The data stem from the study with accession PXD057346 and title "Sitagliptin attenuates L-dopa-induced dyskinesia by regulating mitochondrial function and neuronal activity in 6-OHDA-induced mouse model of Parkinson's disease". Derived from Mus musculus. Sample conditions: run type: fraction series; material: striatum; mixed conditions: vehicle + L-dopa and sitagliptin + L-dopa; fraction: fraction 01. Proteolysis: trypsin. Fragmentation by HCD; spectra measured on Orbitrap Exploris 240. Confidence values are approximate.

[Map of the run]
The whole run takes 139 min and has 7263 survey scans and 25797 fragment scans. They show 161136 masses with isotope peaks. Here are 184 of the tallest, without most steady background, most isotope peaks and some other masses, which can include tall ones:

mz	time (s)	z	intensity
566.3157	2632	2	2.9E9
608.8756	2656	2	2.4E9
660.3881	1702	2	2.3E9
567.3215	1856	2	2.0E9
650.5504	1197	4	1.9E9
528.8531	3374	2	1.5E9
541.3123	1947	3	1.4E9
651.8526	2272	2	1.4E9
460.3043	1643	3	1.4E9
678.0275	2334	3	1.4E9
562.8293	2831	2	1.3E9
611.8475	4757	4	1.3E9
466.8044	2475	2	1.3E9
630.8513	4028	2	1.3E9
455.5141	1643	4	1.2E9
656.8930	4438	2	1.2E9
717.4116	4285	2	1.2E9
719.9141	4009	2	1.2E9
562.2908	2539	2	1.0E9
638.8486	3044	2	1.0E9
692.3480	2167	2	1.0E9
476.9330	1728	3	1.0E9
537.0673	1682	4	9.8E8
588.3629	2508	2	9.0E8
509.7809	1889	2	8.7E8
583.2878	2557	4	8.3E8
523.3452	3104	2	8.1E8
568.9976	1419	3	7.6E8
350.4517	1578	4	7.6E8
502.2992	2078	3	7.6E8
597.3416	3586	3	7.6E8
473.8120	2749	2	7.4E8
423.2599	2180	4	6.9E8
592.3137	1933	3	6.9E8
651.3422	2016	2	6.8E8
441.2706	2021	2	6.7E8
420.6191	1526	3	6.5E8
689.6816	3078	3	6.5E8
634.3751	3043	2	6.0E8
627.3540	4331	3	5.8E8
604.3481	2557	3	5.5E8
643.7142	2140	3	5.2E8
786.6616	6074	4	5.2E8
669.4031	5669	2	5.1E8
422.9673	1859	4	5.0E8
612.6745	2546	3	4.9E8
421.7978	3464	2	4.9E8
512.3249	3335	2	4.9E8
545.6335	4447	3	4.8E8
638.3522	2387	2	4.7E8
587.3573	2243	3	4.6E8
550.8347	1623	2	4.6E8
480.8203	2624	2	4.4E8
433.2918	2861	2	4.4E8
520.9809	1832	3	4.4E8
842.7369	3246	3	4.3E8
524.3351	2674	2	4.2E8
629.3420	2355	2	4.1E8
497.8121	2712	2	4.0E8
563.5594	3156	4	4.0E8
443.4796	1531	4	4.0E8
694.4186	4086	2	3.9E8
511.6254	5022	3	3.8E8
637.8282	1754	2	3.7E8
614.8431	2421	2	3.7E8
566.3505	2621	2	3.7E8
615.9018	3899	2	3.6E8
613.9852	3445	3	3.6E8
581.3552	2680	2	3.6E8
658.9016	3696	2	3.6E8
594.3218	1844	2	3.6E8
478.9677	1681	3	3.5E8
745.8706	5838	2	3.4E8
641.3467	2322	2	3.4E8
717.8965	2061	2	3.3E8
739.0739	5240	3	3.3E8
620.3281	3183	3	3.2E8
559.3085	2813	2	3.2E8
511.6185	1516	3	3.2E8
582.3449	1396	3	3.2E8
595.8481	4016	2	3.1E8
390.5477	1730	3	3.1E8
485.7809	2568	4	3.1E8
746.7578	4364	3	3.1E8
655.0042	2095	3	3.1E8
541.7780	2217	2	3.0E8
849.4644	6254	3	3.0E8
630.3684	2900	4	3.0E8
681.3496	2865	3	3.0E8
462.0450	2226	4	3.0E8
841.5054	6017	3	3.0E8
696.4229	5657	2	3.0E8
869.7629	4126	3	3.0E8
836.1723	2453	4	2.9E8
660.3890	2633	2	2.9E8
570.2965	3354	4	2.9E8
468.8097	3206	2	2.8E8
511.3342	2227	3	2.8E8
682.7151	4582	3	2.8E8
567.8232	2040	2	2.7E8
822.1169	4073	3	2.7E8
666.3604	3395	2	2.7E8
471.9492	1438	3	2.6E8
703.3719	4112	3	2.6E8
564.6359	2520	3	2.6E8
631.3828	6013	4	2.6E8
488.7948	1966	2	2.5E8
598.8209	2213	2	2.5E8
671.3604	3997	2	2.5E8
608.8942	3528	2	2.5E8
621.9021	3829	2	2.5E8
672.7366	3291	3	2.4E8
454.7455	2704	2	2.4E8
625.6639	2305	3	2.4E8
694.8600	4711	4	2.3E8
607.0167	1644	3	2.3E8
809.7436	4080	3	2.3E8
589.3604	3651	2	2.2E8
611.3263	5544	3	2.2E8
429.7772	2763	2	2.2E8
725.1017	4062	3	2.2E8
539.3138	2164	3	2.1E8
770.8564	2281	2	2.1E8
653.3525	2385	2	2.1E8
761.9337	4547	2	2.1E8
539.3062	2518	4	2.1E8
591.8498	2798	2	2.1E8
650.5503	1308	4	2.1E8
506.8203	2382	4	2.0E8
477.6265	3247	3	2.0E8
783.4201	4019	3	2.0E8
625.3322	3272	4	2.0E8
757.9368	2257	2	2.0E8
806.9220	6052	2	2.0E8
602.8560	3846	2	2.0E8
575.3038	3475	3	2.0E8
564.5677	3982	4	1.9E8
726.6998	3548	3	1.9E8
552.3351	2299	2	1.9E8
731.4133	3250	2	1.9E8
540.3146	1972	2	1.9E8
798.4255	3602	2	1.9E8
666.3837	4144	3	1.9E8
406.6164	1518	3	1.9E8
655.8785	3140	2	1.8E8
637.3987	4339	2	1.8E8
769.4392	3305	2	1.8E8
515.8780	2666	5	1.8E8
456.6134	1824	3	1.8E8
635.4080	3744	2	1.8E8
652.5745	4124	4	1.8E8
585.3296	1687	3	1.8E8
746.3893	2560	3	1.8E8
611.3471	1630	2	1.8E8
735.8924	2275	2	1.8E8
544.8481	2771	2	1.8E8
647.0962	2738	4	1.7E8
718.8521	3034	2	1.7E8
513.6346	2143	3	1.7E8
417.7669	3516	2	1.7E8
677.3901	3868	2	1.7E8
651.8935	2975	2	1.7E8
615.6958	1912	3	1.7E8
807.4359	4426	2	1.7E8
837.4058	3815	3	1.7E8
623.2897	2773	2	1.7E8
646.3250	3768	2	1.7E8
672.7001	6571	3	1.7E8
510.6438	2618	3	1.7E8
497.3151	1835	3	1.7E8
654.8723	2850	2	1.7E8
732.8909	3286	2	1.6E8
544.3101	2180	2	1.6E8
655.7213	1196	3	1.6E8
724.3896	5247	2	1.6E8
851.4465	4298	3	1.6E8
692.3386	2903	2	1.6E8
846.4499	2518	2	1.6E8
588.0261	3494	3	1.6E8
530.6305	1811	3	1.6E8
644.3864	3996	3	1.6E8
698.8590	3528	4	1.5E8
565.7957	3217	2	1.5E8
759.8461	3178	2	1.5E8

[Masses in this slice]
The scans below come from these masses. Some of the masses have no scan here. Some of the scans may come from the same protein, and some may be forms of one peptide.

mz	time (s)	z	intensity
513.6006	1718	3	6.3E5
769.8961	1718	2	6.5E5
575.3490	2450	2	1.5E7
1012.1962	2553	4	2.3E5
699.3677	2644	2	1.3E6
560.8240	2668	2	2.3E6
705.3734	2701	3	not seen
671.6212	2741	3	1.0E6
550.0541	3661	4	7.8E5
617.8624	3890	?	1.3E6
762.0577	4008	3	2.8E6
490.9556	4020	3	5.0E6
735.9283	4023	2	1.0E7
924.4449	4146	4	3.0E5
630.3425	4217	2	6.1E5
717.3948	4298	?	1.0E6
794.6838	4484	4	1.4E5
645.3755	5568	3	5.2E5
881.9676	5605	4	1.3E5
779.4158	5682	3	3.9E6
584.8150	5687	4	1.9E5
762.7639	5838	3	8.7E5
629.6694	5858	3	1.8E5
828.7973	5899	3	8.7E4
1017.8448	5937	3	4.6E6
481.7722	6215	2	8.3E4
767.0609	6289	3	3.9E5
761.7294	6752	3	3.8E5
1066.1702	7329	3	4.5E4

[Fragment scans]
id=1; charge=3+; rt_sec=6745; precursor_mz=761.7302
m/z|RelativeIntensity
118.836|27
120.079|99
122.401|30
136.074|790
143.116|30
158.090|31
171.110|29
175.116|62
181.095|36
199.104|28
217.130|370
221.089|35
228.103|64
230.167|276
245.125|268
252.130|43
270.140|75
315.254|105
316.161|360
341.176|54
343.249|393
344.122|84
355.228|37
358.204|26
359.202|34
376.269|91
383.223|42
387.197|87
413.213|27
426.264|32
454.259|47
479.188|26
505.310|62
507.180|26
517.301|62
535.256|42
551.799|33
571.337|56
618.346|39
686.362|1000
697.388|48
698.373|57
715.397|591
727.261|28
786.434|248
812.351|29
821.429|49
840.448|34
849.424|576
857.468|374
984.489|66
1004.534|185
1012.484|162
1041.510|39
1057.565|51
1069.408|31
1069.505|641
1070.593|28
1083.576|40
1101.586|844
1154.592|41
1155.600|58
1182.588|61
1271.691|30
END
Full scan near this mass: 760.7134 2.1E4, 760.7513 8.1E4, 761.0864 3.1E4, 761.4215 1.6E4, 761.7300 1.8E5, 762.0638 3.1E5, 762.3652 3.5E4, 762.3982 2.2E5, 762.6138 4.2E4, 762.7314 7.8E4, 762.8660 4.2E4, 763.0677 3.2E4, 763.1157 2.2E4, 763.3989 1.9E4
Ion assignments: 175.116 = y1 +R, 517.301 = y5, 618.346 = y6 +T, 715.397 = y7 +P, 358.204 = y7^2, 786.434 = y8 +A, 857.468 = y9 +A, 1004.534 = y10 +F, 1101.586 = y11 +P, 1271.691 = y13 +GI, 343.249 = b1 +[TMT6plex]-L, 571.337 = b3 +PM, 686.362 = b4 +D, 849.424 = b5 +Y, 1012.484 = b6 +Y, 1069.505 = b7 +G, 1182.588 = b8 +I, 158.090 = y1-NH3, 697.388 = y7-H2O, 698.373 = y7-NH3, 840.448 = y9-NH3, 1083.576 = y11-H2O, 315.254 = a1, 821.429 = a5, 984.489 = a6, 1041.510 = a7, 1154.592 = a8, 143.116 = internal GI-CO, 171.110 = internal GI, 181.095 = internal PT-H2O, 199.104 = internal PT, 217.130 = internal PF-CO, 221.089 = internal YG, 245.125 = internal PF, 252.130 = internal APT-H2O, 270.140 = internal APT, 316.161 = internal PFA, 341.176 = internal AAPT, 344.122 = internal PMD, 383.223 = internal PTAL, 387.197 = internal PFAA, 454.259 = internal PTALA, 507.180 = internal PMDY, 727.261 = internal PMDYYG, 120.079 = imm F, 136.074 = imm Y, 230.167 = cleaved tag, 1155.600 = a8+i
Sequences that fit:
- [TMT6plex]-LPMDYYGIPFAAPTALASR [almost certain, 99%]
Source protein: Ubiquitin-associated protein 2 (Ubap2, Q91VX2)

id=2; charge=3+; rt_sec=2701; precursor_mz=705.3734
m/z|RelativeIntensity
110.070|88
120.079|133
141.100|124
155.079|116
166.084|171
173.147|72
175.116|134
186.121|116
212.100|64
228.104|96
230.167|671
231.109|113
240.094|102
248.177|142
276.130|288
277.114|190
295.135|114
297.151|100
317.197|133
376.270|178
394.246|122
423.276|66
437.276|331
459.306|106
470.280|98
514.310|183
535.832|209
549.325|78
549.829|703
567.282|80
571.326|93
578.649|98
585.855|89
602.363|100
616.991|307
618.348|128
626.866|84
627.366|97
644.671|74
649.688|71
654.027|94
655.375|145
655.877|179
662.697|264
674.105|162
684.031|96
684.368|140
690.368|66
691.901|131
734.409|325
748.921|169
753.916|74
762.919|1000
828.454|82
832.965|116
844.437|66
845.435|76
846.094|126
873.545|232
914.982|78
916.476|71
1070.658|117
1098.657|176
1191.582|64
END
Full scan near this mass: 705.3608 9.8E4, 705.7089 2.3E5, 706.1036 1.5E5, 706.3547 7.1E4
Ion assignments: 166.084 = y1 +F, 317.197 = b1 +[TMT6plex]-S, 873.545 = b4 +QAK[TMT6plex], 437.276 = b4^2, 514.310 = b6^2 +PG, 1098.657 = b7 +A, 549.829 = b7^2, 626.866 = b9^2 +PG, 655.375 = b10^2 +G, 734.409 = b12^2 +TG, 762.919 = b13^2 +G, 276.130 = y2-H2O, 277.114 = y2-NH3, 618.348 = b9-NH3^2, 753.916 = b13-H2O^2, 1070.658 = a7, 212.100 = internal PGG, 297.151 = internal PAQ, 120.079 = imm F, 230.167 = cleaved tag, 627.366 = b9^2+i, 655.877 = b10^2+i
Sequences that fit:
- [TMT6plex]-SQAK[TMT6plex]PGAPGGTGGPAQQF [almost certain, 99%]
Source protein: Ephrin type-B receptor 4 (Ephb4, P54761)

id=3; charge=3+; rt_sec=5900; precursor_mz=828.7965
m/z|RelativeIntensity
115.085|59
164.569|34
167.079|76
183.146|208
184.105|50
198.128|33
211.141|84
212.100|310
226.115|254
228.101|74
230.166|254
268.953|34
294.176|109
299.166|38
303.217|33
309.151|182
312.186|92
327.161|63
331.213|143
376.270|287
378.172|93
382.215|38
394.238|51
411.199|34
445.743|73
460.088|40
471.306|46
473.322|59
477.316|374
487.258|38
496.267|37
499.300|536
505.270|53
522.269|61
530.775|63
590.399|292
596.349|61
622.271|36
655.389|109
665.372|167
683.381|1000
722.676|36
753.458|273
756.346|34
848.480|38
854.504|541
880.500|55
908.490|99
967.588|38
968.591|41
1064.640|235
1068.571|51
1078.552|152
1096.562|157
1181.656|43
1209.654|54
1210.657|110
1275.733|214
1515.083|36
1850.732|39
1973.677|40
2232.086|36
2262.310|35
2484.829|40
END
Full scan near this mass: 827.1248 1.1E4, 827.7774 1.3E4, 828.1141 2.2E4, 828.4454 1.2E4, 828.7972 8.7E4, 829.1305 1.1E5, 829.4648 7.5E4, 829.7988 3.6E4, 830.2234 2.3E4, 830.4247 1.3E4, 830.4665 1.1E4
Ion assignments: 376.270 = y1 +K[TMT6plex], 477.316 = y2 +T, 590.399 = y3 +L, 753.458 = y4 +Y, 854.504 = y5 +T, 967.588 = y6 +I, 1064.640 = y7 +P, 1275.733 = y9 +PN, 331.213 = b1 +[TMT6plex]-T, 499.300 = b3 +PA, 596.349 = b4 +P, 683.381 = b5 +S, 908.490 = b7 +PQ, 1096.562 = b9 +TS, 1209.654 = b10 +L, 665.372 = b5-H2O, 1078.552 = b9-H2O, 303.217 = a1, 471.306 = a3, 655.389 = a5, 880.500 = a7, 1068.571 = a9, 1181.656 = a10, 183.146 = internal LP-CO, 184.105 = internal PN-CO, 211.141 = internal LP, 212.100 = internal PN, 226.115 = internal PQ, 294.176 = internal PIT-H2O, 309.151 = internal PNP, 312.186 = internal PIT, 327.161 = internal PQT, 230.166 = cleaved tag, 968.591 = y6+i
Sequences that fit:
- [TMT6plex]-TPAPSPQTSLPNPITYLTK[TMT6plex] [almost certain, 99%]
Source protein: NADH dehydrogenase [ubiquinone] 1 beta subcomplex subunit 10 (Ndufb10, Q9DCS9)

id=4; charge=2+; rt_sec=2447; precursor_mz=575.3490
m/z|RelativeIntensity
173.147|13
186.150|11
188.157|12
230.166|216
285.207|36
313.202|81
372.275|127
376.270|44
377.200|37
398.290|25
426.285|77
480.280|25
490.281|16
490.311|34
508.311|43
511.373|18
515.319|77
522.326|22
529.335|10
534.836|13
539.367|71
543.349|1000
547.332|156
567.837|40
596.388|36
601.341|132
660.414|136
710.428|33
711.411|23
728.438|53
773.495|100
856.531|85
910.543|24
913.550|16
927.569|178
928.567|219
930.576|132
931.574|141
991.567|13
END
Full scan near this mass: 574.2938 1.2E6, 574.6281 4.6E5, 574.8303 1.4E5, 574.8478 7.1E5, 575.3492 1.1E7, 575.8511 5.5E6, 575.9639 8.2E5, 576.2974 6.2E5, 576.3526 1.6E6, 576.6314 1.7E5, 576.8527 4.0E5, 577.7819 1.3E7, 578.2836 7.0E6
Ion assignments: 376.270 = y1 +K[TMT6plex], 660.414 = y5, 773.495 = y6 +L, 377.200 = b1 +[TMT6plex]-M[Oxidation], 490.281 = b2 +L, 426.285 = b2-CH4SO, 710.428 = b6-CH4SO, 543.349 = precursor-CH4SO^2, 230.166 = cleaved tag
Sequences that fit:
- [TMT6plex]-M[Oxidation]LGGLGK[TMT6plex] [highly likely, 90%]
Source protein: Protein FAM25A (Fam25a, Q8CF02)

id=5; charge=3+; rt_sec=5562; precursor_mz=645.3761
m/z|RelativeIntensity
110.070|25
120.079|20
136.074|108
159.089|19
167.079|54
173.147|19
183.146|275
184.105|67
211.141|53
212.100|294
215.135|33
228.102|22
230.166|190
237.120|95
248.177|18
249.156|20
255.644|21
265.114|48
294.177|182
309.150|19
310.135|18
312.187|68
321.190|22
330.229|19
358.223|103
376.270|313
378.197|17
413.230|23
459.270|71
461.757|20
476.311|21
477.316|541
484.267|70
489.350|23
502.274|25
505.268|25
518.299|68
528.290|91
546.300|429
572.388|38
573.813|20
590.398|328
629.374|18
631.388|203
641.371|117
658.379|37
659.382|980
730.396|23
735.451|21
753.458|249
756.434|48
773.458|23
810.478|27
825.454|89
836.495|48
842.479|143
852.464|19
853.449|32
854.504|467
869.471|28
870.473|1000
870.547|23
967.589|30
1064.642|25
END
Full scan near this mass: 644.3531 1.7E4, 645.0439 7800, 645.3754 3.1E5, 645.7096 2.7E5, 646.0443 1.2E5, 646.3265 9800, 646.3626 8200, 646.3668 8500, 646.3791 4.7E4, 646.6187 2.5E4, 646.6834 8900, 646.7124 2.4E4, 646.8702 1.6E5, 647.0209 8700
Relative to scan 3, the neutral mass is about 550.26 Da lighter. Recurring here: scan 3's y1, y2, y3, y4, y5, y6 and y7. Moved by the same mass: scan 3's b7 to 358.223 (b1 here), b9 to 546.300 (b3 here), b10 to 659.382 (b4 here).
Ion assignments: 376.270 = y1 +K[TMT6plex], 477.316 = y2 +T, 590.398 = y3 +L, 753.458 = y4 +Y, 854.504 = y5 +T, 967.589 = y6 +I, 1064.642 = y7 +P, 358.223 = b1 +[TMT6plex]-Q, 459.270 = b2 +T, 546.300 = b3 +S, 659.382 = b4 +L, 756.434 = b5 +P, 870.473 = b6 +N, 572.388 = y3-H2O, 735.451 = y4-H2O, 836.495 = y5-H2O, 528.290 = b3-H2O, 641.371 = b4-H2O, 852.464 = b6-H2O, 853.449 = b6-NH3, 330.229 = a1, 631.388 = a4, 842.479 = a6, 183.146 = internal LP-CO, 184.105 = internal PN-CO, 211.141 = internal LP, 212.100 = internal PN, 215.135 = internal IT, 237.120 = internal TY-CO, 265.114 = internal TY, 294.177 = internal PIT-H2O, 309.150 = internal PNP, 312.187 = internal PIT, 378.197 = internal ITY, 136.074 = imm Y, 230.166 = cleaved tag
Sequences that fit:
- [TMT6plex]-QTSLPNPITYLTK[TMT6plex] [almost certain, 99%]
Source protein: NADH dehydrogenase [ubiquinone] 1 beta subcomplex subunit 10 (Ndufb10, Q9DCS9)

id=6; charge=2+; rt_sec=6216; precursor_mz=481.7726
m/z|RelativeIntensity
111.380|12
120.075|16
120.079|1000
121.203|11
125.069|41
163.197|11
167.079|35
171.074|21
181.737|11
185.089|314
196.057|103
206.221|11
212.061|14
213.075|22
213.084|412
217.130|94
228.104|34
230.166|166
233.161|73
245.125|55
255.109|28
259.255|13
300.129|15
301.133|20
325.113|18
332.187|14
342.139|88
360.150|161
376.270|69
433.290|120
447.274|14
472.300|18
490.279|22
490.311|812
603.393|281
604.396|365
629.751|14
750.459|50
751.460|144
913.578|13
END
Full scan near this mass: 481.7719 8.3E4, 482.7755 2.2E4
Ion assignments: 376.270 = y1 +K[TMT6plex], 433.290 = y2 +G, 603.393 = y4 +GL
Sequences that fit:
- [Acetyl]-M[Oxidation]LGGLGK[TMT6plex] [highly likely, 85%]
- something unlisted [less likely, 15%]
Source protein: Protein FAM25A (Fam25a, Q8CF02)

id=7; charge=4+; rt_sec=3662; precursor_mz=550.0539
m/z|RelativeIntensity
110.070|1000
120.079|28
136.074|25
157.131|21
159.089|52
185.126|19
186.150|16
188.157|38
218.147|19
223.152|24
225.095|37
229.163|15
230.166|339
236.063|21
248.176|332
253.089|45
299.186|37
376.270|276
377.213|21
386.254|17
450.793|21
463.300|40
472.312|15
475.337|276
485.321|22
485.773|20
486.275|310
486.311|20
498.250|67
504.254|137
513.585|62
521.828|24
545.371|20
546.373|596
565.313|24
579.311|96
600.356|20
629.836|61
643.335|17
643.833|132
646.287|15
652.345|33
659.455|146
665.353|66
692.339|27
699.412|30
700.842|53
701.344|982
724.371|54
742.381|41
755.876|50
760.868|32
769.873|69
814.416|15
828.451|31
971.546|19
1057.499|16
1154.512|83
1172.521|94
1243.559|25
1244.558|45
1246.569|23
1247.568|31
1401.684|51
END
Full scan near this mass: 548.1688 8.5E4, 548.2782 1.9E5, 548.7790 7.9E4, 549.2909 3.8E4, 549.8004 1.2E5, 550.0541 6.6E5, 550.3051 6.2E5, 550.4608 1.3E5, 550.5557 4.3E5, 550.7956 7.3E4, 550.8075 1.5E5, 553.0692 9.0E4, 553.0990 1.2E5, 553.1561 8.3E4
Ion assignments: 376.270 = y1 +K[TMT6plex], 546.373 = y3 +GL, 659.455 = y4 +L, 1401.684 = b10, 701.344 = b10^2, 769.873 = b11^2 +H, 513.585 = b11^3, 692.339 = b10-H2O^2, 760.868 = b11-H2O^2, 110.070 = imm H, 230.166 = cleaved tag
Sequences that fit:
- [TMT6plex]-C[Carbamidomethyl]GPTNARVRC[Carbamidomethyl]HLGLK[TMT6plex] [about even, 60%]
- something unlisted [about even, 40%]
Source protein: Aspartate beta-hydroxylase domain-containing protein 1 (Asphd1, Q2TA57), if the peptide is right

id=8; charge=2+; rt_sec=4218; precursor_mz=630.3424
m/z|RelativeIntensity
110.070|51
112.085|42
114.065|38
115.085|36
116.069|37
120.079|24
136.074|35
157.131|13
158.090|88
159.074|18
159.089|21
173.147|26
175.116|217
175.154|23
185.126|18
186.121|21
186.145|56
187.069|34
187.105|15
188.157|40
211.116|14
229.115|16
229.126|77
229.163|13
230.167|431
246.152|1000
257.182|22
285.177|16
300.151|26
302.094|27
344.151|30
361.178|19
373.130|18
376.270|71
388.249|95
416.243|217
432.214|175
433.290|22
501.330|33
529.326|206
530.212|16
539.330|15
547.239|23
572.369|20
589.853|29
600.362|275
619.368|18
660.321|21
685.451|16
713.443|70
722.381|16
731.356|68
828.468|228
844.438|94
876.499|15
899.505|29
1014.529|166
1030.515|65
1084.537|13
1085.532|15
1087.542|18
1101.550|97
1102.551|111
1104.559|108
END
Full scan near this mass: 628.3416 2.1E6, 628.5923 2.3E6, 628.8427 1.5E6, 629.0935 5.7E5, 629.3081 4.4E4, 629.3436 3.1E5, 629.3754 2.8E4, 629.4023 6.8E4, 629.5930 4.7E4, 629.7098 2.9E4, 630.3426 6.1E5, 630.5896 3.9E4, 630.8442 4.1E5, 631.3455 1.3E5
Ion assignments: 175.116 = y1 +R, 246.152 = y2 +A, 361.178 = y3 +N[Deamidated], 432.214 = y4 +A, 547.239 = y5 +D, 660.321 = y6 +I, 731.356 = y7 +A, 844.438 = y8 +L, 416.243 = b1 +[TMT6plex]-W, 529.326 = b2 +L, 600.362 = b3 +A, 713.443 = b4 +I, 828.468 = b5 +D, 899.505 = b6 +A, 1014.529 = b7 +N[Deamidated], 158.090 = y1-NH3, 229.126 = y2-NH3, 344.151 = y3-NH3, 530.212 = y5-NH3, 388.249 = a1, 501.330 = a2, 572.369 = a3, 685.451 = a4, 157.131 = internal LA-CO, 159.074 = internal DA-CO, 185.126 = internal LA, 187.069 = internal DA, 229.115 = internal ID, 300.151 = internal AID, 302.094 = internal DAN[Deamidated], 373.130 = internal DAN[Deamidated]A, 112.085 = imm R-NH3, 159.089 = imm W, 230.167 = cleaved tag
Sequences that fit:
- [TMT6plex]-WLAIDAN[Deamidated]AR [almost certain, 99%]
Source protein: Importin subunit beta-1 (Kpnb1, P70168)

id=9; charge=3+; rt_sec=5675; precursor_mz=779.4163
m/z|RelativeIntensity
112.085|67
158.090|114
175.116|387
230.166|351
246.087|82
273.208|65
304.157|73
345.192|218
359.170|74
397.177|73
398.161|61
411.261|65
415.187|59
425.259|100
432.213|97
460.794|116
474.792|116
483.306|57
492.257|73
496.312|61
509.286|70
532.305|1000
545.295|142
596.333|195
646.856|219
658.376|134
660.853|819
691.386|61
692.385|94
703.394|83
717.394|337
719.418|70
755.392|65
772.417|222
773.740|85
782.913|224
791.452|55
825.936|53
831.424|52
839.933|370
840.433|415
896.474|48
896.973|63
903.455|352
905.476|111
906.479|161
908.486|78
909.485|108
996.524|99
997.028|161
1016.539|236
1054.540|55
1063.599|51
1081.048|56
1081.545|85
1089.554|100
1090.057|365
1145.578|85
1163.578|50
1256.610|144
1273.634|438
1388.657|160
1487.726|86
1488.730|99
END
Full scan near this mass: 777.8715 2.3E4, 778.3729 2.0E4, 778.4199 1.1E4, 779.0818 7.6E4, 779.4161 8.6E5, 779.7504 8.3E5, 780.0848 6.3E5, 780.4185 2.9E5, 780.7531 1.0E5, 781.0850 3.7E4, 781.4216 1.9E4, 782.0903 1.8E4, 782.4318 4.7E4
Ion assignments: 175.116 = y1 +R, 304.157 = y2 +E, 432.213 = y3 +Q, 545.295 = y4 +I, 658.376 = y5 +I, 772.417 = y6 +N, 903.455 = y7 +M, 1016.539 = y8 +I, 1145.578 = y9 +E, 1273.634 = y10 +Q, 1388.657 = y11 +D, 1487.726 = y12 +V, 996.524 = y14^2 +FK[TMT6plex], 345.192 = b1 +[TMT6plex]-D, 492.257 = b2 +F, 425.259 = b3^2 +K[TMT6plex], 474.792 = b4^2 +V, 1063.599 = b5 +D, 532.305 = b5^2, 596.333 = b6^2 +Q, 660.853 = b7^2 +E, 717.394 = b8^2 +I, 782.913 = b9^2 +M, 839.933 = b10^2 +N, 896.474 = b11^2 +I, 158.090 = y1-NH3, 415.187 = y3-NH3, 755.392 = y6-NH3, 1256.610 = y10-NH3, 831.424 = b10-NH3^2, 773.740 = precursor-NH3^3, 246.087 = internal MN, 359.170 = internal IMN, 719.418 = internal FK[TMT6plex]VD, 112.085 = imm R-NH3, 230.166 = cleaved tag, 840.433 = b10^2+i, 896.973 = b11^2+i, 997.028 = y14^2+i, 1488.730 = y12+i
Sequences that fit:
- [TMT6plex]-DFK[TMT6plex]VDQEIMNIIQER [almost certain, 99%]
Source protein: NADH dehydrogenase [ubiquinone] 1 beta subcomplex subunit 10 (Ndufb10, Q9DCS9)

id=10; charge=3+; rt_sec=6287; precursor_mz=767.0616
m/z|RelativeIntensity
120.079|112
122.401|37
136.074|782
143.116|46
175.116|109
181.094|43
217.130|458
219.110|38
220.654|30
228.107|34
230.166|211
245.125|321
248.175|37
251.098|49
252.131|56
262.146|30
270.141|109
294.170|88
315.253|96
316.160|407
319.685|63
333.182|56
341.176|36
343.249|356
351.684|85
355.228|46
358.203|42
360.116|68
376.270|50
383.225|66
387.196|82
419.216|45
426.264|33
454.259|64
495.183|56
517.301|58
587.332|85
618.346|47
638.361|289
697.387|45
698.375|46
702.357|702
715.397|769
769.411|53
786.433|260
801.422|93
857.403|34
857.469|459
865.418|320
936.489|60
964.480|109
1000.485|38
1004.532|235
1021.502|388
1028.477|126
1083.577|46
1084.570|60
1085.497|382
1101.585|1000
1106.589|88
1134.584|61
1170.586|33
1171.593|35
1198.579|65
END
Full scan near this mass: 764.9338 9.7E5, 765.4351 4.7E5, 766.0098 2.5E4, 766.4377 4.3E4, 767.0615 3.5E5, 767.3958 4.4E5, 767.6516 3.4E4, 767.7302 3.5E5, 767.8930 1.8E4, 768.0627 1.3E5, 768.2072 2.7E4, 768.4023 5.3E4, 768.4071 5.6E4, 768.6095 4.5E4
Compared with scan 1, this peptide measures about 15.99 Da heavier. The peaks in common include scan 1's y5, y6, y7, y7^2, y8, y9, y10 and y11. Moved by the same mass: that scan's b3 to 587.332, b4 to 702.357, b5 to 865.418, b6 to 1028.477, b7 to 1085.497.
Ion assignments: 175.116 = y1 +R, 262.146 = y2 +S, 333.182 = y3 +A, 517.301 = y5 +AL, 618.346 = y6 +T, 715.397 = y7 +P, 358.203 = y7^2, 786.433 = y8 +A, 857.469 = y9 +A, 1004.532 = y10 +F, 1101.585 = y11 +P, 343.249 = b1 +[TMT6plex]-L, 587.332 = b3 +PM[Oxidation], 702.357 = b4 +D, 865.418 = b5 +Y, 1028.477 = b6 +Y, 1085.497 = b7 +G, 1198.579 = b8 +I, 697.387 = y7-H2O, 698.375 = y7-NH3, 769.411 = y8-NH3, 1083.577 = y11-H2O, 638.361 = b4-CH4SO, 801.422 = b5-CH4SO, 964.480 = b6-CH4SO, 1021.502 = b7-CH4SO, 1134.584 = b8-CH4SO, 315.253 = a1, 1000.485 = a6, 1170.586 = a8, 217.130 = internal PF-CO, 219.110 = internal FA, 245.125 = internal PF, 252.131 = internal APT-H2O, 270.141 = internal APT, 316.160 = internal PFA, 341.176 = internal AAPT, 360.116 = internal PM[Oxidation]D, 383.225 = internal PTAL, 387.196 = internal PFAA, 454.259 = internal PTALA, 120.079 = imm F, 136.074 = imm Y, 230.166 = cleaved tag, 1171.593 = a8+i
Sequences that fit:
- [TMT6plex]-LPM[Oxidation]DYYGIPFAAPTALASR [almost certain, 99%]
Source protein: Ubiquitin-associated protein 2 (Ubap2, Q91VX2)

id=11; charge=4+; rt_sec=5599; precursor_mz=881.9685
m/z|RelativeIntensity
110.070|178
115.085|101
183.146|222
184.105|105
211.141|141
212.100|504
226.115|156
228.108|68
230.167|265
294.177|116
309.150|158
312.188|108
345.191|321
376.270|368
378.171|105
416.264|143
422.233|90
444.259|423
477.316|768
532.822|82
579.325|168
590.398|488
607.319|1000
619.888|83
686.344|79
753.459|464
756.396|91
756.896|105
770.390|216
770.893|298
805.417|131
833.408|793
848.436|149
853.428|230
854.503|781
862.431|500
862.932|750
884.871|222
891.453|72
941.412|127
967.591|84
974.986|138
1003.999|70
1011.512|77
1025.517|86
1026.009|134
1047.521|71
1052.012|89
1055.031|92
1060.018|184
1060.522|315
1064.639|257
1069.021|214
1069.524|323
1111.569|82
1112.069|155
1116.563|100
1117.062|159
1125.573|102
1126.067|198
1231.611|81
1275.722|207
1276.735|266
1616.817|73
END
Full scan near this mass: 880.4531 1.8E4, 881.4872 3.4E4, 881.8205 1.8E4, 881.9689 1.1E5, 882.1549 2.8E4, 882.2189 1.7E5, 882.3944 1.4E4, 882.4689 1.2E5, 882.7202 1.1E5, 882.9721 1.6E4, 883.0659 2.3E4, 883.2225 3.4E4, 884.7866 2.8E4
Relative to scan 3, the neutral mass is about 1040.48 Da heavier. Shared peaks include scan 3's y1, y2, y3, y4, y5, y6, y7 and y9.
Ion assignments: 376.270 = y1 +K[TMT6plex], 477.316 = y2 +T, 590.398 = y3 +L, 753.459 = y4 +Y, 854.503 = y5 +T, 967.591 = y6 +I, 1064.639 = y7 +P, 532.822 = y7^2, 1275.722 = y9 +PN, 345.191 = b1 +[TMT6plex]-D, 444.259 = b2 +V, 607.319 = b3 +Y, 833.408 = b5 +PE, 686.344 = b10^2, 770.390 = b12^2 +PA, 862.431 = b14^2 +PS, 974.986 = b16^2 +PQ, 1025.517 = b17^2 +T, 1069.021 = b18^2 +S, 1125.573 = b19^2 +L, 853.428 = b14-H2O^2, 1060.018 = b18-H2O^2, 1116.563 = b19-H2O^2, 1117.062 = b19-NH3^2, 416.264 = a2, 579.325 = a3, 805.417 = a5, 183.146 = internal LP-CO, 184.105 = internal PN-CO, 211.141 = internal LP, 212.100 = internal PN, 226.115 = internal PQ, 294.177 = internal PIT-H2O, 309.150 = internal PNP, 312.188 = internal PIT, 422.233 = internal LPNP, 230.167 = cleaved tag, 770.893 = b12^2+i, 862.932 = b14^2+i, 1026.009 = b17^2+i, 1060.522 = b18-H2O^2+i, 1069.524 = b18^2+i, 1126.067 = b19^2+i, 1276.735 = y9+i
Sequences that fit:
- [TMT6plex]-DVYPEPPSRTPAPSPQTSLPNPITYLTK[TMT6plex] [almost certain, 99%]
Source protein: NADH dehydrogenase [ubiquinone] 1 beta subcomplex subunit 10 (Ndufb10, Q9DCS9)

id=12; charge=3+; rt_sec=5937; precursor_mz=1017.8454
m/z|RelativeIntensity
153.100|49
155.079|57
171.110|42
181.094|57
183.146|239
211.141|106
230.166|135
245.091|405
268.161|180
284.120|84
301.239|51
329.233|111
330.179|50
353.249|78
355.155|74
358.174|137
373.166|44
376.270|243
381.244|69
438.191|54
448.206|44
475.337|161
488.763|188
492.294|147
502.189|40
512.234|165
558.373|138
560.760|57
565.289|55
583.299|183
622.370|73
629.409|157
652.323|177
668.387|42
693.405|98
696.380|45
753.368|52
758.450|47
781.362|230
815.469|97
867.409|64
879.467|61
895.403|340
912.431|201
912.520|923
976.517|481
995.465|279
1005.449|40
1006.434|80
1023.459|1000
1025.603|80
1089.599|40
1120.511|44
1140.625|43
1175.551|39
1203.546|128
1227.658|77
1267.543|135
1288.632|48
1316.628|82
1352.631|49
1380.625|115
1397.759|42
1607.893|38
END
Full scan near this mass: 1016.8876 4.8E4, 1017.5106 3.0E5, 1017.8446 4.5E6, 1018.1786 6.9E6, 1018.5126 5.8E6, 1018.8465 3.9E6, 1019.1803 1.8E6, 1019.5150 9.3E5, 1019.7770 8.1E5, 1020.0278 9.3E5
Ion assignments: 376.270 = y1 +K[TMT6plex], 475.337 = y2 +V, 622.370 = y3 +M[Oxidation], 693.405 = y4 +A, 879.467 = y6 +GE, 976.517 = y7 +P, 488.763 = y7^2, 1089.599 = y8 +I, 329.233 = b1 +[TMT6plex]-V, 492.294 = b2 +Y, 652.323 = b3 +C[Carbamidomethyl], 781.362 = b4 +E, 895.403 = b5 +N, 1023.459 = b6 +Q, 1120.511 = b7 +P, 1267.543 = b8 +M[Oxidation], 1380.625 = b9 +L, 558.373 = y3-CH4SO, 629.409 = y4-CH4SO, 758.450 = y5-CH4SO, 815.469 = y6-CH4SO, 912.520 = y7-CH4SO, 1025.603 = y8-CH4SO, 1140.625 = y9-CH4SO, 1227.658 = y10-CH4SO, 1397.759 = y12-CH4SO, 1607.893 = y14-CH4SO, 1005.449 = b6-H2O, 1006.434 = b6-NH3, 1203.546 = b8-CH4SO, 1316.628 = b9-CH4SO, 301.239 = a1, 753.368 = a4, 867.409 = a5, 995.465 = a6, 1352.631 = a9, 155.079 = internal PG, 171.110 = internal IG, 183.146 = internal LP-CO, 211.141 = internal LP, 245.091 = internal PM[Oxidation], 268.161 = internal PIG, 284.120 = internal PGE, 355.155 = internal PGEA, 358.174 = internal PM[Oxidation]L, 373.166 = internal GLSD, 381.244 = internal LPIG, 502.189 = internal PGEAM[Oxidation], 583.299 = internal PIGLSD, 230.166 = cleaved tag
Sequences that fit:
- [TMT6plex]-VYC[Carbamidomethyl]ENQPM[Oxidation]LPIGLSDIPGEAM[Oxidation]VK[TMT6plex] [almost certain, 99%]
Source protein: Casein kinase II subunit beta (Csnk2b, P67871)

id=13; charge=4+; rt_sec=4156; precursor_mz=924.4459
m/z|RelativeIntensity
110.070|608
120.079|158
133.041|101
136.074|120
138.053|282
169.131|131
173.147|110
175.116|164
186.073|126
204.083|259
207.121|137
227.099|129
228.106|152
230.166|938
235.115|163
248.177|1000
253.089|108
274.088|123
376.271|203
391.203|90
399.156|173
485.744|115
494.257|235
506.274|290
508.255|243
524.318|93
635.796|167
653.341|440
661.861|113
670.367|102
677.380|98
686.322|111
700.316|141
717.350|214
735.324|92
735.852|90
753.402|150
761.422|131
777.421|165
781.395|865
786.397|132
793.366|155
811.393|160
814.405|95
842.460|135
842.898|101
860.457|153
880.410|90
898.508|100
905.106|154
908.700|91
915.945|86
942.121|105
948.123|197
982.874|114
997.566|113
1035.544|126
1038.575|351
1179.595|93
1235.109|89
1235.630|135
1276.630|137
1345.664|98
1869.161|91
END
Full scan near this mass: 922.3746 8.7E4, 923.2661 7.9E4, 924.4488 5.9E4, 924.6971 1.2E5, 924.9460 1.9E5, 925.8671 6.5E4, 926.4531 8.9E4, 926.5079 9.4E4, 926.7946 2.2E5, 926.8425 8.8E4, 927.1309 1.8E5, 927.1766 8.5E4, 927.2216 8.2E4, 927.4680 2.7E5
Ion assignments: nothing assigned
Sequences that fit: unknown

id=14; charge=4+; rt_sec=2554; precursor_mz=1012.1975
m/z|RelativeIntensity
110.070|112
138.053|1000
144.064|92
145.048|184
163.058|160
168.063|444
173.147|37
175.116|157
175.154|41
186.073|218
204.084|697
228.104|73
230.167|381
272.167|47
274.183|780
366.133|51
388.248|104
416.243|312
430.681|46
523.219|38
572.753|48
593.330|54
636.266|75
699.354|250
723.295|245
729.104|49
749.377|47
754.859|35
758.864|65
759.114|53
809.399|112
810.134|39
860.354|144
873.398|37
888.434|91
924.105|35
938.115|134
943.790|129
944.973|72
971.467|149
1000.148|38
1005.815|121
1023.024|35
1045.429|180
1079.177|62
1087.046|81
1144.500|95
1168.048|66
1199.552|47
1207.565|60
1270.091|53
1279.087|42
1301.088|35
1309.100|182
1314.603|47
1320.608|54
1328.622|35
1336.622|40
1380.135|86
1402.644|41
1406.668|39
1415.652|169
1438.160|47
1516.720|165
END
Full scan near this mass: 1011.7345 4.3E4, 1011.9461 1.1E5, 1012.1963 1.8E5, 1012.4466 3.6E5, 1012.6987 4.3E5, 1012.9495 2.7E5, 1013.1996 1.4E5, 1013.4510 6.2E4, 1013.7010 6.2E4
Ion assignments: 175.116 = y1 +R, 274.183 = y2 +V, 636.266 = y5 +SC[Carbamidomethyl]D, 723.295 = y6 +S, 860.354 = y7 +H, 430.681 = y7^2, 1045.429 = y9 +GQ, 523.219 = y9^2, 1144.500 = y10 +V, 572.753 = y10^2, 1314.603 = y12 +GI, 1415.652 = y13 +T, 1207.565 = y20^2, 416.243 = b1 +[TMT6plex]-W, 699.354 = b4 +PAD, 593.330 = b6^2 +K[TMT6plex]E, 749.377 = b9-H2O^2, 1270.091 = b19-NH3^2, 388.248 = a1, 138.053 = HexNAc fragment, 144.064 = HexNAc fragment, 168.063 = HexNAc-2H2O, 186.073 = HexNAc-H2O, 204.084 = HexNAc, 366.133 = HexHexNAc, 758.864 = Y1^4, 943.790 = Y0^3, 1079.177 = Y2^3, 1516.720 = Y1^2, 110.070 = imm H, 230.167 = cleaved tag, 759.114 = Y1^4+i
Sequences that fit:
- [TMT6plex]-WPADK[TMT6plex]ENDTGIVGQHSSC[Carbamidomethyl]DVR, glycosylated (about 1216 Da of glycan, composition uncertain) [highly likely, 90%]
Source protein: Ectonucleoside triphosphate diphosphohydrolase 2 (Entpd2, O55026)

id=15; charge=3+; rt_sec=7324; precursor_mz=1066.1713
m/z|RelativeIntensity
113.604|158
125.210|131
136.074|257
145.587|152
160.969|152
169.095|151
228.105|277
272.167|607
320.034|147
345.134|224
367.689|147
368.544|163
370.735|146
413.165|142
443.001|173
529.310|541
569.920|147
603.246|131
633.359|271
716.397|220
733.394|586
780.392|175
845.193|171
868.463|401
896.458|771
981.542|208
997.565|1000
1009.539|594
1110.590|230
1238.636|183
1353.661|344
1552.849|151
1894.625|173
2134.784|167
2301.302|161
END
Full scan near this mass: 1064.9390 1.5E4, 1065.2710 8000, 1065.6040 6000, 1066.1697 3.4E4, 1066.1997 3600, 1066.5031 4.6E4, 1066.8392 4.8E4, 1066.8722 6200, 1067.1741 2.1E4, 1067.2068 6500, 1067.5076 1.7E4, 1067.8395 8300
Ion assignments: 272.167 = y2 +PR, 633.359 = y5 +FTI, 780.392 = y6 +M[Oxidation], 1353.661 = y11, 529.310 = b3 +[TMT6plex]-ALD, 733.394 = b5 +FG, 896.458 = b6 +Y, 1009.539 = b7 +L, 1110.590 = b8 +T, 1238.636 = b9 +Q, 716.397 = y6-CH4SO, 997.565 = y9-CH4SO, 868.463 = a6, 981.542 = a7, 169.095 = internal PA, 345.134 = internal TQD, 136.074 = imm Y
Sequences that fit:
- [TMT6plex]-ALDFGYLTQDM[Oxidation]IDDYEPALM[Oxidation]FTIPR [highly likely, 90%]
Source protein: Lateral signaling target protein 2 homolog (Zfyve28, Q6ZPK7)

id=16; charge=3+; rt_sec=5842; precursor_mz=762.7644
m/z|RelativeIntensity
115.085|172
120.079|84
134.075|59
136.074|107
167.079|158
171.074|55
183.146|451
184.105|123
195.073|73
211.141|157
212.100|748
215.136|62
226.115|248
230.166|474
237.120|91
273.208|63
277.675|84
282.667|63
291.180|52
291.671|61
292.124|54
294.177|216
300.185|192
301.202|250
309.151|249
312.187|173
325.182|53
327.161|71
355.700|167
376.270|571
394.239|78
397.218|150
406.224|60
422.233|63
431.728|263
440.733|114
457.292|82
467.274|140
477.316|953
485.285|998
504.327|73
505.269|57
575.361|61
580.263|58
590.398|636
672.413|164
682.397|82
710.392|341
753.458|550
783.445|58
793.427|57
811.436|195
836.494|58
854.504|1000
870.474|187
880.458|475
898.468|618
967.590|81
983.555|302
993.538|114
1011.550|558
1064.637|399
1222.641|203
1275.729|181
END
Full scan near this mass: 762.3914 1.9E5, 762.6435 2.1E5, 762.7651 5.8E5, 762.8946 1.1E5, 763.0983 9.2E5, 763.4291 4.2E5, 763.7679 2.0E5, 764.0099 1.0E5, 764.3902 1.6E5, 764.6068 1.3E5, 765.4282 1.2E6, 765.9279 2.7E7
Compared with scan 3, this peptide measures about 198.10 Da lighter. The peaks in common include scan 3's y1, y2, y3, y4, y5, y6, y7 and y9. Moved by the same mass: scan 3's b3 to 301.202 (b1 here), b5 to 485.285 (b3 here), b7 to 710.392 (b5 here), b9 to 898.468 (b7 here), b10 to 1011.550 (b8 here).
Ion assignments: 376.270 = y1 +K[TMT6plex], 477.316 = y2 +T, 590.398 = y3 +L, 753.458 = y4 +Y, 854.504 = y5 +T, 967.590 = y6 +I, 1064.637 = y7 +P, 1275.729 = y9 +PN, 301.202 = b1 +[TMT6plex]-A, 485.285 = b3 +PS, 710.392 = b5 +PQ, 811.436 = b6 +T, 898.468 = b7 +S, 1011.550 = b8 +L, 1222.641 = b10 +PN, 836.494 = y5-H2O, 467.274 = b3-H2O, 793.427 = b6-H2O, 880.458 = b7-H2O, 993.538 = b8-H2O, 273.208 = a1, 457.292 = a3, 682.397 = a5, 783.445 = a6, 870.474 = a7, 983.555 = a8, 183.146 = internal LP-CO, 184.105 = internal PN-CO, 211.141 = internal LP, 212.100 = internal PN, 215.136 = internal IT, 226.115 = internal PQ, 294.177 = internal PIT-H2O, 309.151 = internal PNP, 312.187 = internal PIT, 325.182 = internal LPN, 327.161 = internal PQT, 422.233 = internal LPNP, 136.074 = imm Y, 230.166 = cleaved tag
Sequences that fit:
- [TMT6plex]-APSPQTSLPNPITYLTK[TMT6plex] [almost certain, 99%]
Source protein: NADH dehydrogenase [ubiquinone] 1 beta subcomplex subunit 10 (Ndufb10, Q9DCS9)

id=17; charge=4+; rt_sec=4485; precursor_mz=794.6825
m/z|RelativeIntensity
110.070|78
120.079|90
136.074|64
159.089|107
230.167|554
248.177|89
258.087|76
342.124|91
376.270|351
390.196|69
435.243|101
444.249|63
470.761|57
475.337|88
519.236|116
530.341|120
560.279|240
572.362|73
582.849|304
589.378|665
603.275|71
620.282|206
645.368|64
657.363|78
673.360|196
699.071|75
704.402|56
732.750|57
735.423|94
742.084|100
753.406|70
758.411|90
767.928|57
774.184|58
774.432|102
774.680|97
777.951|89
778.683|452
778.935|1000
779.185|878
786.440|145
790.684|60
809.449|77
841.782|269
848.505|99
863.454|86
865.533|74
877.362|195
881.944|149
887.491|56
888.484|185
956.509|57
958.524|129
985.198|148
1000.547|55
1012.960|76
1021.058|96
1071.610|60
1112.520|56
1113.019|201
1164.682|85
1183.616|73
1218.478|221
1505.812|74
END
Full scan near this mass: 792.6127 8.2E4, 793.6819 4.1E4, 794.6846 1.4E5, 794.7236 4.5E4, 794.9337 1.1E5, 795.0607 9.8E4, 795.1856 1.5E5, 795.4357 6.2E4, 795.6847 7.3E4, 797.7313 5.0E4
Ion assignments: 376.270 = y1 +K[TMT6plex], 475.337 = y2 +V, 589.378 = y3 +N, 704.402 = y4 +N[Deamidated], 888.484 = y6 +PS, 560.279 = b3 +[TMT6plex]-SNE, 673.360 = b4 +I, 786.440 = b5 +L, 887.491 = b6 +T, 958.524 = b7 +A, 1071.610 = b8 +I, 645.368 = a4, 778.683 = precursor-CH4SO^4, 230.167 = cleaved tag, 778.935 = precursor-CH4SO^4+i, 779.185 = precursor-CH4SO^4+2i
Sequences that fit:
- [TMT6plex]-SNEILTAIIQGM[Oxidation]RK[TMT6plex]EEPSN[Deamidated]NVK[TMT6plex] [highly likely, 90%]
Source protein: Importin subunit beta-1 (Kpnb1, P70168)

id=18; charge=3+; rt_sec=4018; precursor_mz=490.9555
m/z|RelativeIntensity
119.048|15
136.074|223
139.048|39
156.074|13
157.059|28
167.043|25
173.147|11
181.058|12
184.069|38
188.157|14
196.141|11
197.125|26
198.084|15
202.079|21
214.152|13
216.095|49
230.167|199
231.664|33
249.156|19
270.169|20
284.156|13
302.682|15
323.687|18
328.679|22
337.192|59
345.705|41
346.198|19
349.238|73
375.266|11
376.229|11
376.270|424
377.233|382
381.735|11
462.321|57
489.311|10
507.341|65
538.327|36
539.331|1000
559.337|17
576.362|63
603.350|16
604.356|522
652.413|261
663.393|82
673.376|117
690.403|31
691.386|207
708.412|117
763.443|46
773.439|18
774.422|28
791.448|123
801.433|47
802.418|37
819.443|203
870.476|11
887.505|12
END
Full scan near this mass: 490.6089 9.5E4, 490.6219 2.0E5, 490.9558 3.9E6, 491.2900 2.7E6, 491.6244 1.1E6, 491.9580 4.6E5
Ion assignments: 376.270 = y1 +K[TMT6plex], 539.331 = y2 +Y, 270.169 = y2^2, 652.413 = y3 +I, 377.233 = b1 +[TMT6plex]-F, 604.356 = b3 +LN, 691.386 = b4 +S, 819.443 = b5 +Q, 763.443 = y4-NH3, 673.376 = b4-H2O, 801.433 = b5-H2O, 802.418 = b5-NH3, 349.238 = a1, 462.321 = a2, 576.362 = a3, 663.393 = a4, 791.448 = a5, 184.069 = internal NS-H2O, 198.084 = internal SQ-H2O, 202.079 = internal NS, 216.095 = internal SQ, 136.074 = imm Y, 230.167 = cleaved tag
Sequences that fit:
- [TMT6plex]-FLNSQIYK[TMT6plex] [almost certain, 99%]
Source protein: Regulator of G-protein signaling 17 (Rgs17, Q9QZB0)

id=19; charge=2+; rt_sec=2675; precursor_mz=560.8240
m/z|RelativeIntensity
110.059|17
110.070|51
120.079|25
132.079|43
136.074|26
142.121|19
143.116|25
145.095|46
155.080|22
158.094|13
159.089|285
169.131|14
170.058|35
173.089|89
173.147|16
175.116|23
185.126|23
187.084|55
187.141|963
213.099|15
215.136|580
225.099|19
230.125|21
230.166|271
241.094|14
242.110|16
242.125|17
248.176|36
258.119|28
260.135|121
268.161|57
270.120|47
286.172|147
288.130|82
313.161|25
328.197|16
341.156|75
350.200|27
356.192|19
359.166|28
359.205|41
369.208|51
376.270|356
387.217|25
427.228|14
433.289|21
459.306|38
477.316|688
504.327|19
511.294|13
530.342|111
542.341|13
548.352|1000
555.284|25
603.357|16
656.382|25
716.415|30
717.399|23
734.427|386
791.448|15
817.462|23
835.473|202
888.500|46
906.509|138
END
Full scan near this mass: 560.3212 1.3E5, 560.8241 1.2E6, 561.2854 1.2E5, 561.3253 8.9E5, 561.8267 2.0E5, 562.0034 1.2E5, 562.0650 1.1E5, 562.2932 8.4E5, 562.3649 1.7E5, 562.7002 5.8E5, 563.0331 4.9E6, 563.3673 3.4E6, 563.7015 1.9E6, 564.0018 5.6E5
Ion assignments: 376.270 = y1 +K[TMT6plex], 477.316 = y2 +T, 548.352 = y3 +A, 734.427 = y4 +W, 835.473 = y5 +T, 906.509 = y6 +A, 215.136 = b2 +TL, 286.172 = b3 +A, 387.217 = b4 +T, 459.306 = y2-H2O, 530.342 = y3-H2O, 716.415 = y4-H2O, 717.399 = y4-NH3, 359.205 = y4-NH3^2, 817.462 = y5-H2O, 888.500 = y6-H2O, 268.161 = b3-H2O, 369.208 = b4-H2O, 555.284 = b5-H2O, 187.141 = a2, 145.095 = internal AT-CO, 155.080 = internal AT-H2O, 173.089 = internal AT, 185.126 = internal LA, 230.125 = internal WA-CO, 258.119 = internal WA, 260.135 = internal TW-CO, 270.120 = internal TW-H2O, 288.130 = internal TW, 341.156 = internal ATW-H2O, 359.166 = internal ATW, 159.089 = imm W, 230.166 = cleaved tag
Sequences that fit:
- TLATWATK[TMT6plex] [almost certain, 99%]
Source protein: Importin subunit beta-1 (Kpnb1, P70168)

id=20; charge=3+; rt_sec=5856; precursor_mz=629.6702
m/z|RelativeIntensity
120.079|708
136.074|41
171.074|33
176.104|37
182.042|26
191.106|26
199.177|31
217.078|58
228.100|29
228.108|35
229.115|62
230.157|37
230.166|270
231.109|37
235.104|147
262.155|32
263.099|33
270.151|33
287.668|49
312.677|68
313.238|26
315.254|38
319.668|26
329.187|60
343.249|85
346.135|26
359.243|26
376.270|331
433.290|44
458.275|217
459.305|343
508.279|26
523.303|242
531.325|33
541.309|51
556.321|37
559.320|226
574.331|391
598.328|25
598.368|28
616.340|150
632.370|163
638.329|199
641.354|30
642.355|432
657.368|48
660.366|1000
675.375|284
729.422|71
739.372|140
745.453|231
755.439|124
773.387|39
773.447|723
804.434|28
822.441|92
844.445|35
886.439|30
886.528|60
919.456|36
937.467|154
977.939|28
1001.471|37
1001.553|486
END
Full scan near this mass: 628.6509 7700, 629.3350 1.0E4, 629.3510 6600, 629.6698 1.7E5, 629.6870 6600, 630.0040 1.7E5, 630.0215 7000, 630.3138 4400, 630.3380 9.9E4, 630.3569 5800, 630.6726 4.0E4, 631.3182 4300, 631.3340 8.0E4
Ion assignments: 376.270 = y1 +K[TMT6plex], 523.303 = y2 +M[Oxidation], 262.155 = y2^2, 638.329 = y3 +D, 319.668 = y3^2, 739.372 = y4 +T, 886.439 = y5 +F, 1001.471 = y6 +D, 343.249 = b1 +[TMT6plex]-L, 458.275 = b2 +D, 559.320 = b3 +T, 660.366 = b4 +T, 773.447 = b5 +L, 886.528 = b6 +I, 1001.553 = b7 +D, 359.243 = y1-NH3, 459.305 = y2-CH4SO, 230.157 = y2-CH4SO^2, 574.331 = y3-CH4SO, 287.668 = y3-CH4SO^2, 675.375 = y4-CH4SO, 822.441 = y5-CH4SO, 937.467 = y6-CH4SO, 541.309 = b3-H2O, 642.355 = b4-H2O, 755.439 = b5-H2O, 315.254 = a1, 531.325 = a3, 632.370 = a4, 745.453 = a5, 217.078 = internal DT, 229.115 = internal ID, 235.104 = internal DF-CO, 263.099 = internal DF, 120.079 = imm F, 230.166 = cleaved tag
Sequences that fit:
- [TMT6plex]-LDTTLIDFTDM[Oxidation]K[TMT6plex] [almost certain, 99%]
Source protein: Ankyrin repeat domain-containing protein 13C (Ankrd13c, Q3UX43)

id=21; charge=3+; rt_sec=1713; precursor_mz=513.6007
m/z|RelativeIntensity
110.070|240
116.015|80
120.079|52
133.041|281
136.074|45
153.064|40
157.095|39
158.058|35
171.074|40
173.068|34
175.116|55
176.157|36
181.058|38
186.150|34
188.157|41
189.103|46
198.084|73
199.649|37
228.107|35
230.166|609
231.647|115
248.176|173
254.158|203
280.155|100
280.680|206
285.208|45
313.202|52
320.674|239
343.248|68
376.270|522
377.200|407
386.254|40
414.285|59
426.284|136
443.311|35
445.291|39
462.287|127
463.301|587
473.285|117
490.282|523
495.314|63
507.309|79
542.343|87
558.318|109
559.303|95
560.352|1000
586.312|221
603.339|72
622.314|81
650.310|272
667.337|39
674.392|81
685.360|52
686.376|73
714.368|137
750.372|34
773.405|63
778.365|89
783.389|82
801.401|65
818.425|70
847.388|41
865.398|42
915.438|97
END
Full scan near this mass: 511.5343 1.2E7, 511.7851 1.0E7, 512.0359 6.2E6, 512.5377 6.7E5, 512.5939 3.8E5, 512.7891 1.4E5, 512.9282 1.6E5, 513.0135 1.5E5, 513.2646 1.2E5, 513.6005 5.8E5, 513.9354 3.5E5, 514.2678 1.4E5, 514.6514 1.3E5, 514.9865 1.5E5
Ion assignments: 376.270 = y1 +K[TMT6plex], 463.301 = y2 +S, 560.352 = y3 +P, 280.680 = y3^2, 674.392 = y4 +N, 377.200 = b1 +[TMT6plex]-M[Oxidation], 490.282 = b2 +L, 650.310 = b3 +C[Carbamidomethyl], 778.365 = b4 +Q, 865.398 = b5 +S, 445.291 = y2-H2O, 542.343 = y3-H2O, 426.284 = b2-CH4SO, 586.312 = b3-CH4SO, 714.368 = b4-CH4SO, 801.401 = b5-CH4SO, 847.388 = b5-H2O, 915.438 = b6-CH4SO, 462.287 = a2, 622.314 = a3, 750.372 = a4, 133.041 = imm C(cam), 230.166 = cleaved tag
Sequences that fit:
- [TMT6plex]-M[Oxidation]LC[Carbamidomethyl]QSNPSK[TMT6plex] [almost certain, 99%]
Source protein: Leukocyte elastase inhibitor (Serpinb9, O08797)

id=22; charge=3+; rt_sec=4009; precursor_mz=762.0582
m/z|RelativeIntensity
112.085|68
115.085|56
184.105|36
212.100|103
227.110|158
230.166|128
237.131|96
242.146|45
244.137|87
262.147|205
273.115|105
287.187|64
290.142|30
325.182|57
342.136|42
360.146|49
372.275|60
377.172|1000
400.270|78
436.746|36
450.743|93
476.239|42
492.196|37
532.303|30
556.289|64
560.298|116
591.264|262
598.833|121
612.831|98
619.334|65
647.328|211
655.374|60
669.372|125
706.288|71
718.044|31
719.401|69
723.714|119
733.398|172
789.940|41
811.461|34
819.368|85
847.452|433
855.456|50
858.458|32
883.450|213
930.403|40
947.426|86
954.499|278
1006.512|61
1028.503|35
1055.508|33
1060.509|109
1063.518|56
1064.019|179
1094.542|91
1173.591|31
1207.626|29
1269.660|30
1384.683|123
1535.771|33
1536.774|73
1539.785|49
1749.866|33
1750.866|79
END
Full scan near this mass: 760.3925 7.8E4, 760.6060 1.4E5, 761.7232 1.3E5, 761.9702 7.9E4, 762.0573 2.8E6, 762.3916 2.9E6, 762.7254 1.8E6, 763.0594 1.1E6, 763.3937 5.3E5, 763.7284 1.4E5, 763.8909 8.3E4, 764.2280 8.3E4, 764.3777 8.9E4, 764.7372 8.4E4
Ion assignments: 290.142 = y2 +RD, 377.172 = y3 +S, 492.196 = y4 +D, 591.264 = y5 +V, 706.288 = y6 +D, 819.368 = y7 +L, 947.426 = y8 +Q, 1060.509 = y9 +L, 1173.591 = y10 +I, 1384.683 = y12 +PN, 287.187 = b1 +[TMT6plex]-G, 400.270 = b2 +I, 560.298 = b3 +C[Carbamidomethyl], 647.328 = b4 +S, 450.743 = b6^2 +PR, 556.289 = b8^2 +PN, 612.831 = b9^2 +I, 669.372 = b10^2 +L, 733.398 = b11^2 +Q, 789.940 = b12^2 +L, 847.452 = b13^2 +D, 954.499 = b15^2 +VD, 273.115 = y2-NH3, 360.146 = y3-NH3, 930.403 = y8-NH3, 883.450 = b6-NH3, 1094.542 = b8-NH3, 1207.626 = b9-NH3, 372.275 = a2, 532.303 = a3, 619.334 = a4, 184.105 = internal PN-CO, 212.100 = internal PN, 242.146 = internal LQ, 244.137 = internal SR, 325.182 = internal PNI, 112.085 = imm R-NH3, 230.166 = cleaved tag
Sequences that fit:
- [TMT6plex]-GIC[Carbamidomethyl]SPRPNILQLDVDSRD [almost certain, 99%]
Source protein: Integrin alpha-7 (Itga7, Q61738)

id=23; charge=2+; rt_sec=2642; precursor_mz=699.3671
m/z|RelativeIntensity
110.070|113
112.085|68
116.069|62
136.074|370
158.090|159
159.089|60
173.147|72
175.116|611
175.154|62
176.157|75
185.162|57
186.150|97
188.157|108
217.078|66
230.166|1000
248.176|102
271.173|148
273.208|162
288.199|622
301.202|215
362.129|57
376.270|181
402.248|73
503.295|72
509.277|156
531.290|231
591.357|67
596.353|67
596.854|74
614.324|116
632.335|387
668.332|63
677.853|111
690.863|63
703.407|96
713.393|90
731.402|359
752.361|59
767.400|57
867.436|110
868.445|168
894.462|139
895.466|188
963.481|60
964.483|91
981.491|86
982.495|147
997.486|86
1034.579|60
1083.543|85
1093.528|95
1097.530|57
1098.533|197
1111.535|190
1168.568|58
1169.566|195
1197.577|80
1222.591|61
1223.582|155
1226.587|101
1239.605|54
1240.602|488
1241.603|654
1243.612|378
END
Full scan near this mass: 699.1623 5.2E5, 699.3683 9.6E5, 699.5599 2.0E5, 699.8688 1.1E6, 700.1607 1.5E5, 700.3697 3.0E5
Ion assignments: 175.116 = y1 +R, 288.199 = y2 +I, 867.436 = y7, 1097.530 = y9 +TE, 301.202 = b1 +[TMT6plex]-A, 402.248 = b2 +T, 531.290 = b3 +E, 632.335 = b4 +T, 731.402 = b5 +V, 894.462 = b6 +Y, 981.491 = b7 +S, 158.090 = y1-NH3, 271.173 = y2-NH3, 614.324 = b4-H2O, 713.393 = b5-H2O, 963.481 = b7-H2O, 273.208 = a1, 503.295 = a3, 703.407 = a5, 112.085 = imm R-NH3, 136.074 = imm Y, 230.166 = cleaved tag
Sequences that fit:
- [TMT6plex]-ATETVYSEIR [almost certain, 99%]
Source protein: Platelet endothelial cell adhesion molecule (Pecam1, Q08481)

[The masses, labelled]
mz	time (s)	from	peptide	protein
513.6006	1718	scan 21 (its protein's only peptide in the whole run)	[TMT6plex]-M[Oxidation]LC[Carbamidomethyl]QSNPSK[TMT6plex]	Serpinb9 (rests on one peptide)
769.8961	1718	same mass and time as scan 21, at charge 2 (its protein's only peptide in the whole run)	[TMT6plex]-M[Oxidation]LC[Carbamidomethyl]QSNPSK[TMT6plex]	Serpinb9 (rests on one peptide)
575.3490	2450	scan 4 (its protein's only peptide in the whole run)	[TMT6plex]-M[Oxidation]LGGLGK[TMT6plex]	Fam25a (rests on one peptide)
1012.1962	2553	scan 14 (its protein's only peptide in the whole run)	[TMT6plex]-WPADK[TMT6plex]ENDTGIVGQHSSC[Carbamidomethyl]DVR, glycosylated (about 1216 Da of glycan, composition uncertain)	Entpd2 (rests on one peptide)
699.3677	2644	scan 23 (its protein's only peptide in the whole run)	[TMT6plex]-ATETVYSEIR	Pecam1 (rests on one peptide)
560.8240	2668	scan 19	TLATWATK[TMT6plex]	Kpnb1
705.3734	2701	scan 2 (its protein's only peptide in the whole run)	[TMT6plex]-SQAK[TMT6plex]PGAPGGTGGPAQQF	Ephb4 (rests on one peptide)
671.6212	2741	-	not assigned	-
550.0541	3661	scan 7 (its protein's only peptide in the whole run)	[TMT6plex]-C[Carbamidomethyl]GPTNARVRC[Carbamidomethyl]HLGLK[TMT6plex] (uncertain)	Asphd1, if the peptide is right (rests on one peptide)
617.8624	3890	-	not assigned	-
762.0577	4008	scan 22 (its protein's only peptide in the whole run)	[TMT6plex]-GIC[Carbamidomethyl]SPRPNILQLDVDSRD	Itga7 (rests on one peptide)
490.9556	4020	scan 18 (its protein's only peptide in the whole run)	[TMT6plex]-FLNSQIYK[TMT6plex]	Rgs17 (rests on one peptide)
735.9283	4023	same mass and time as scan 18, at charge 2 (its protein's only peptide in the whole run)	[TMT6plex]-FLNSQIYK[TMT6plex]	Rgs17 (rests on one peptide)
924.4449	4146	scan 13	not assigned	-
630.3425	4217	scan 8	[TMT6plex]-WLAIDAN[Deamidated]AR	Kpnb1
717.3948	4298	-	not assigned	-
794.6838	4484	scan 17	[TMT6plex]-SNEILTAIIQGM[Oxidation]RK[TMT6plex]EEPSN[Deamidated]NVK[TMT6plex]	Kpnb1
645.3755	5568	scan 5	[TMT6plex]-QTSLPNPITYLTK[TMT6plex]	Ndufb10
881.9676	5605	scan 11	[TMT6plex]-DVYPEPPSRTPAPSPQTSLPNPITYLTK[TMT6plex]	Ndufb10
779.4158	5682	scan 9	[TMT6plex]-DFK[TMT6plex]VDQEIMNIIQER	Ndufb10
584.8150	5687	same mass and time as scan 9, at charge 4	[TMT6plex]-DFK[TMT6plex]VDQEIMNIIQER	Ndufb10
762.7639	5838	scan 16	[TMT6plex]-APSPQTSLPNPITYLTK[TMT6plex]	Ndufb10
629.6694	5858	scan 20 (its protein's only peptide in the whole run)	[TMT6plex]-LDTTLIDFTDM[Oxidation]K[TMT6plex]	Ankrd13c (rests on one peptide)
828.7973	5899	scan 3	[TMT6plex]-TPAPSPQTSLPNPITYLTK[TMT6plex]	Ndufb10
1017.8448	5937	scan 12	[TMT6plex]-VYC[Carbamidomethyl]ENQPM[Oxidation]LPIGLSDIPGEAM[Oxidation]VK[TMT6plex]	Csnk2b
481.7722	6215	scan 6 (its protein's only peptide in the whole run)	[Acetyl]-M[Oxidation]LGGLGK[TMT6plex]	Fam25a (rests on one peptide)
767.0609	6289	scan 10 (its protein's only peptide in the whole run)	[TMT6plex]-LPM[Oxidation]DYYGIPFAAPTALASR	Ubap2 (rests on one peptide)
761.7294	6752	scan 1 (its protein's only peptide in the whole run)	[TMT6plex]-LPMDYYGIPFAAPTALASR	Ubap2 (rests on one peptide)
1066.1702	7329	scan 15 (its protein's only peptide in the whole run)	[TMT6plex]-ALDFGYLTQDM[Oxidation]IDDYEPALM[Oxidation]FTIPR	Zfyve28 (rests on one peptide)

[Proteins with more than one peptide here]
- Scans 3, 5, 9, 11 and 16: 5 peptides of NADH dehydrogenase [ubiquinone] 1 beta subcomplex subunit 10 (Ndufb10, Q9DCS9). These scans cover residues 8-35 and 95-109 of its 176 residues.
- Scans 8, 17 and 19: 3 peptides of Importin subunit beta-1 (Kpnb1, P70168). These scans cover residues 80-88, 170-191 and 860-867 of its 876 residues.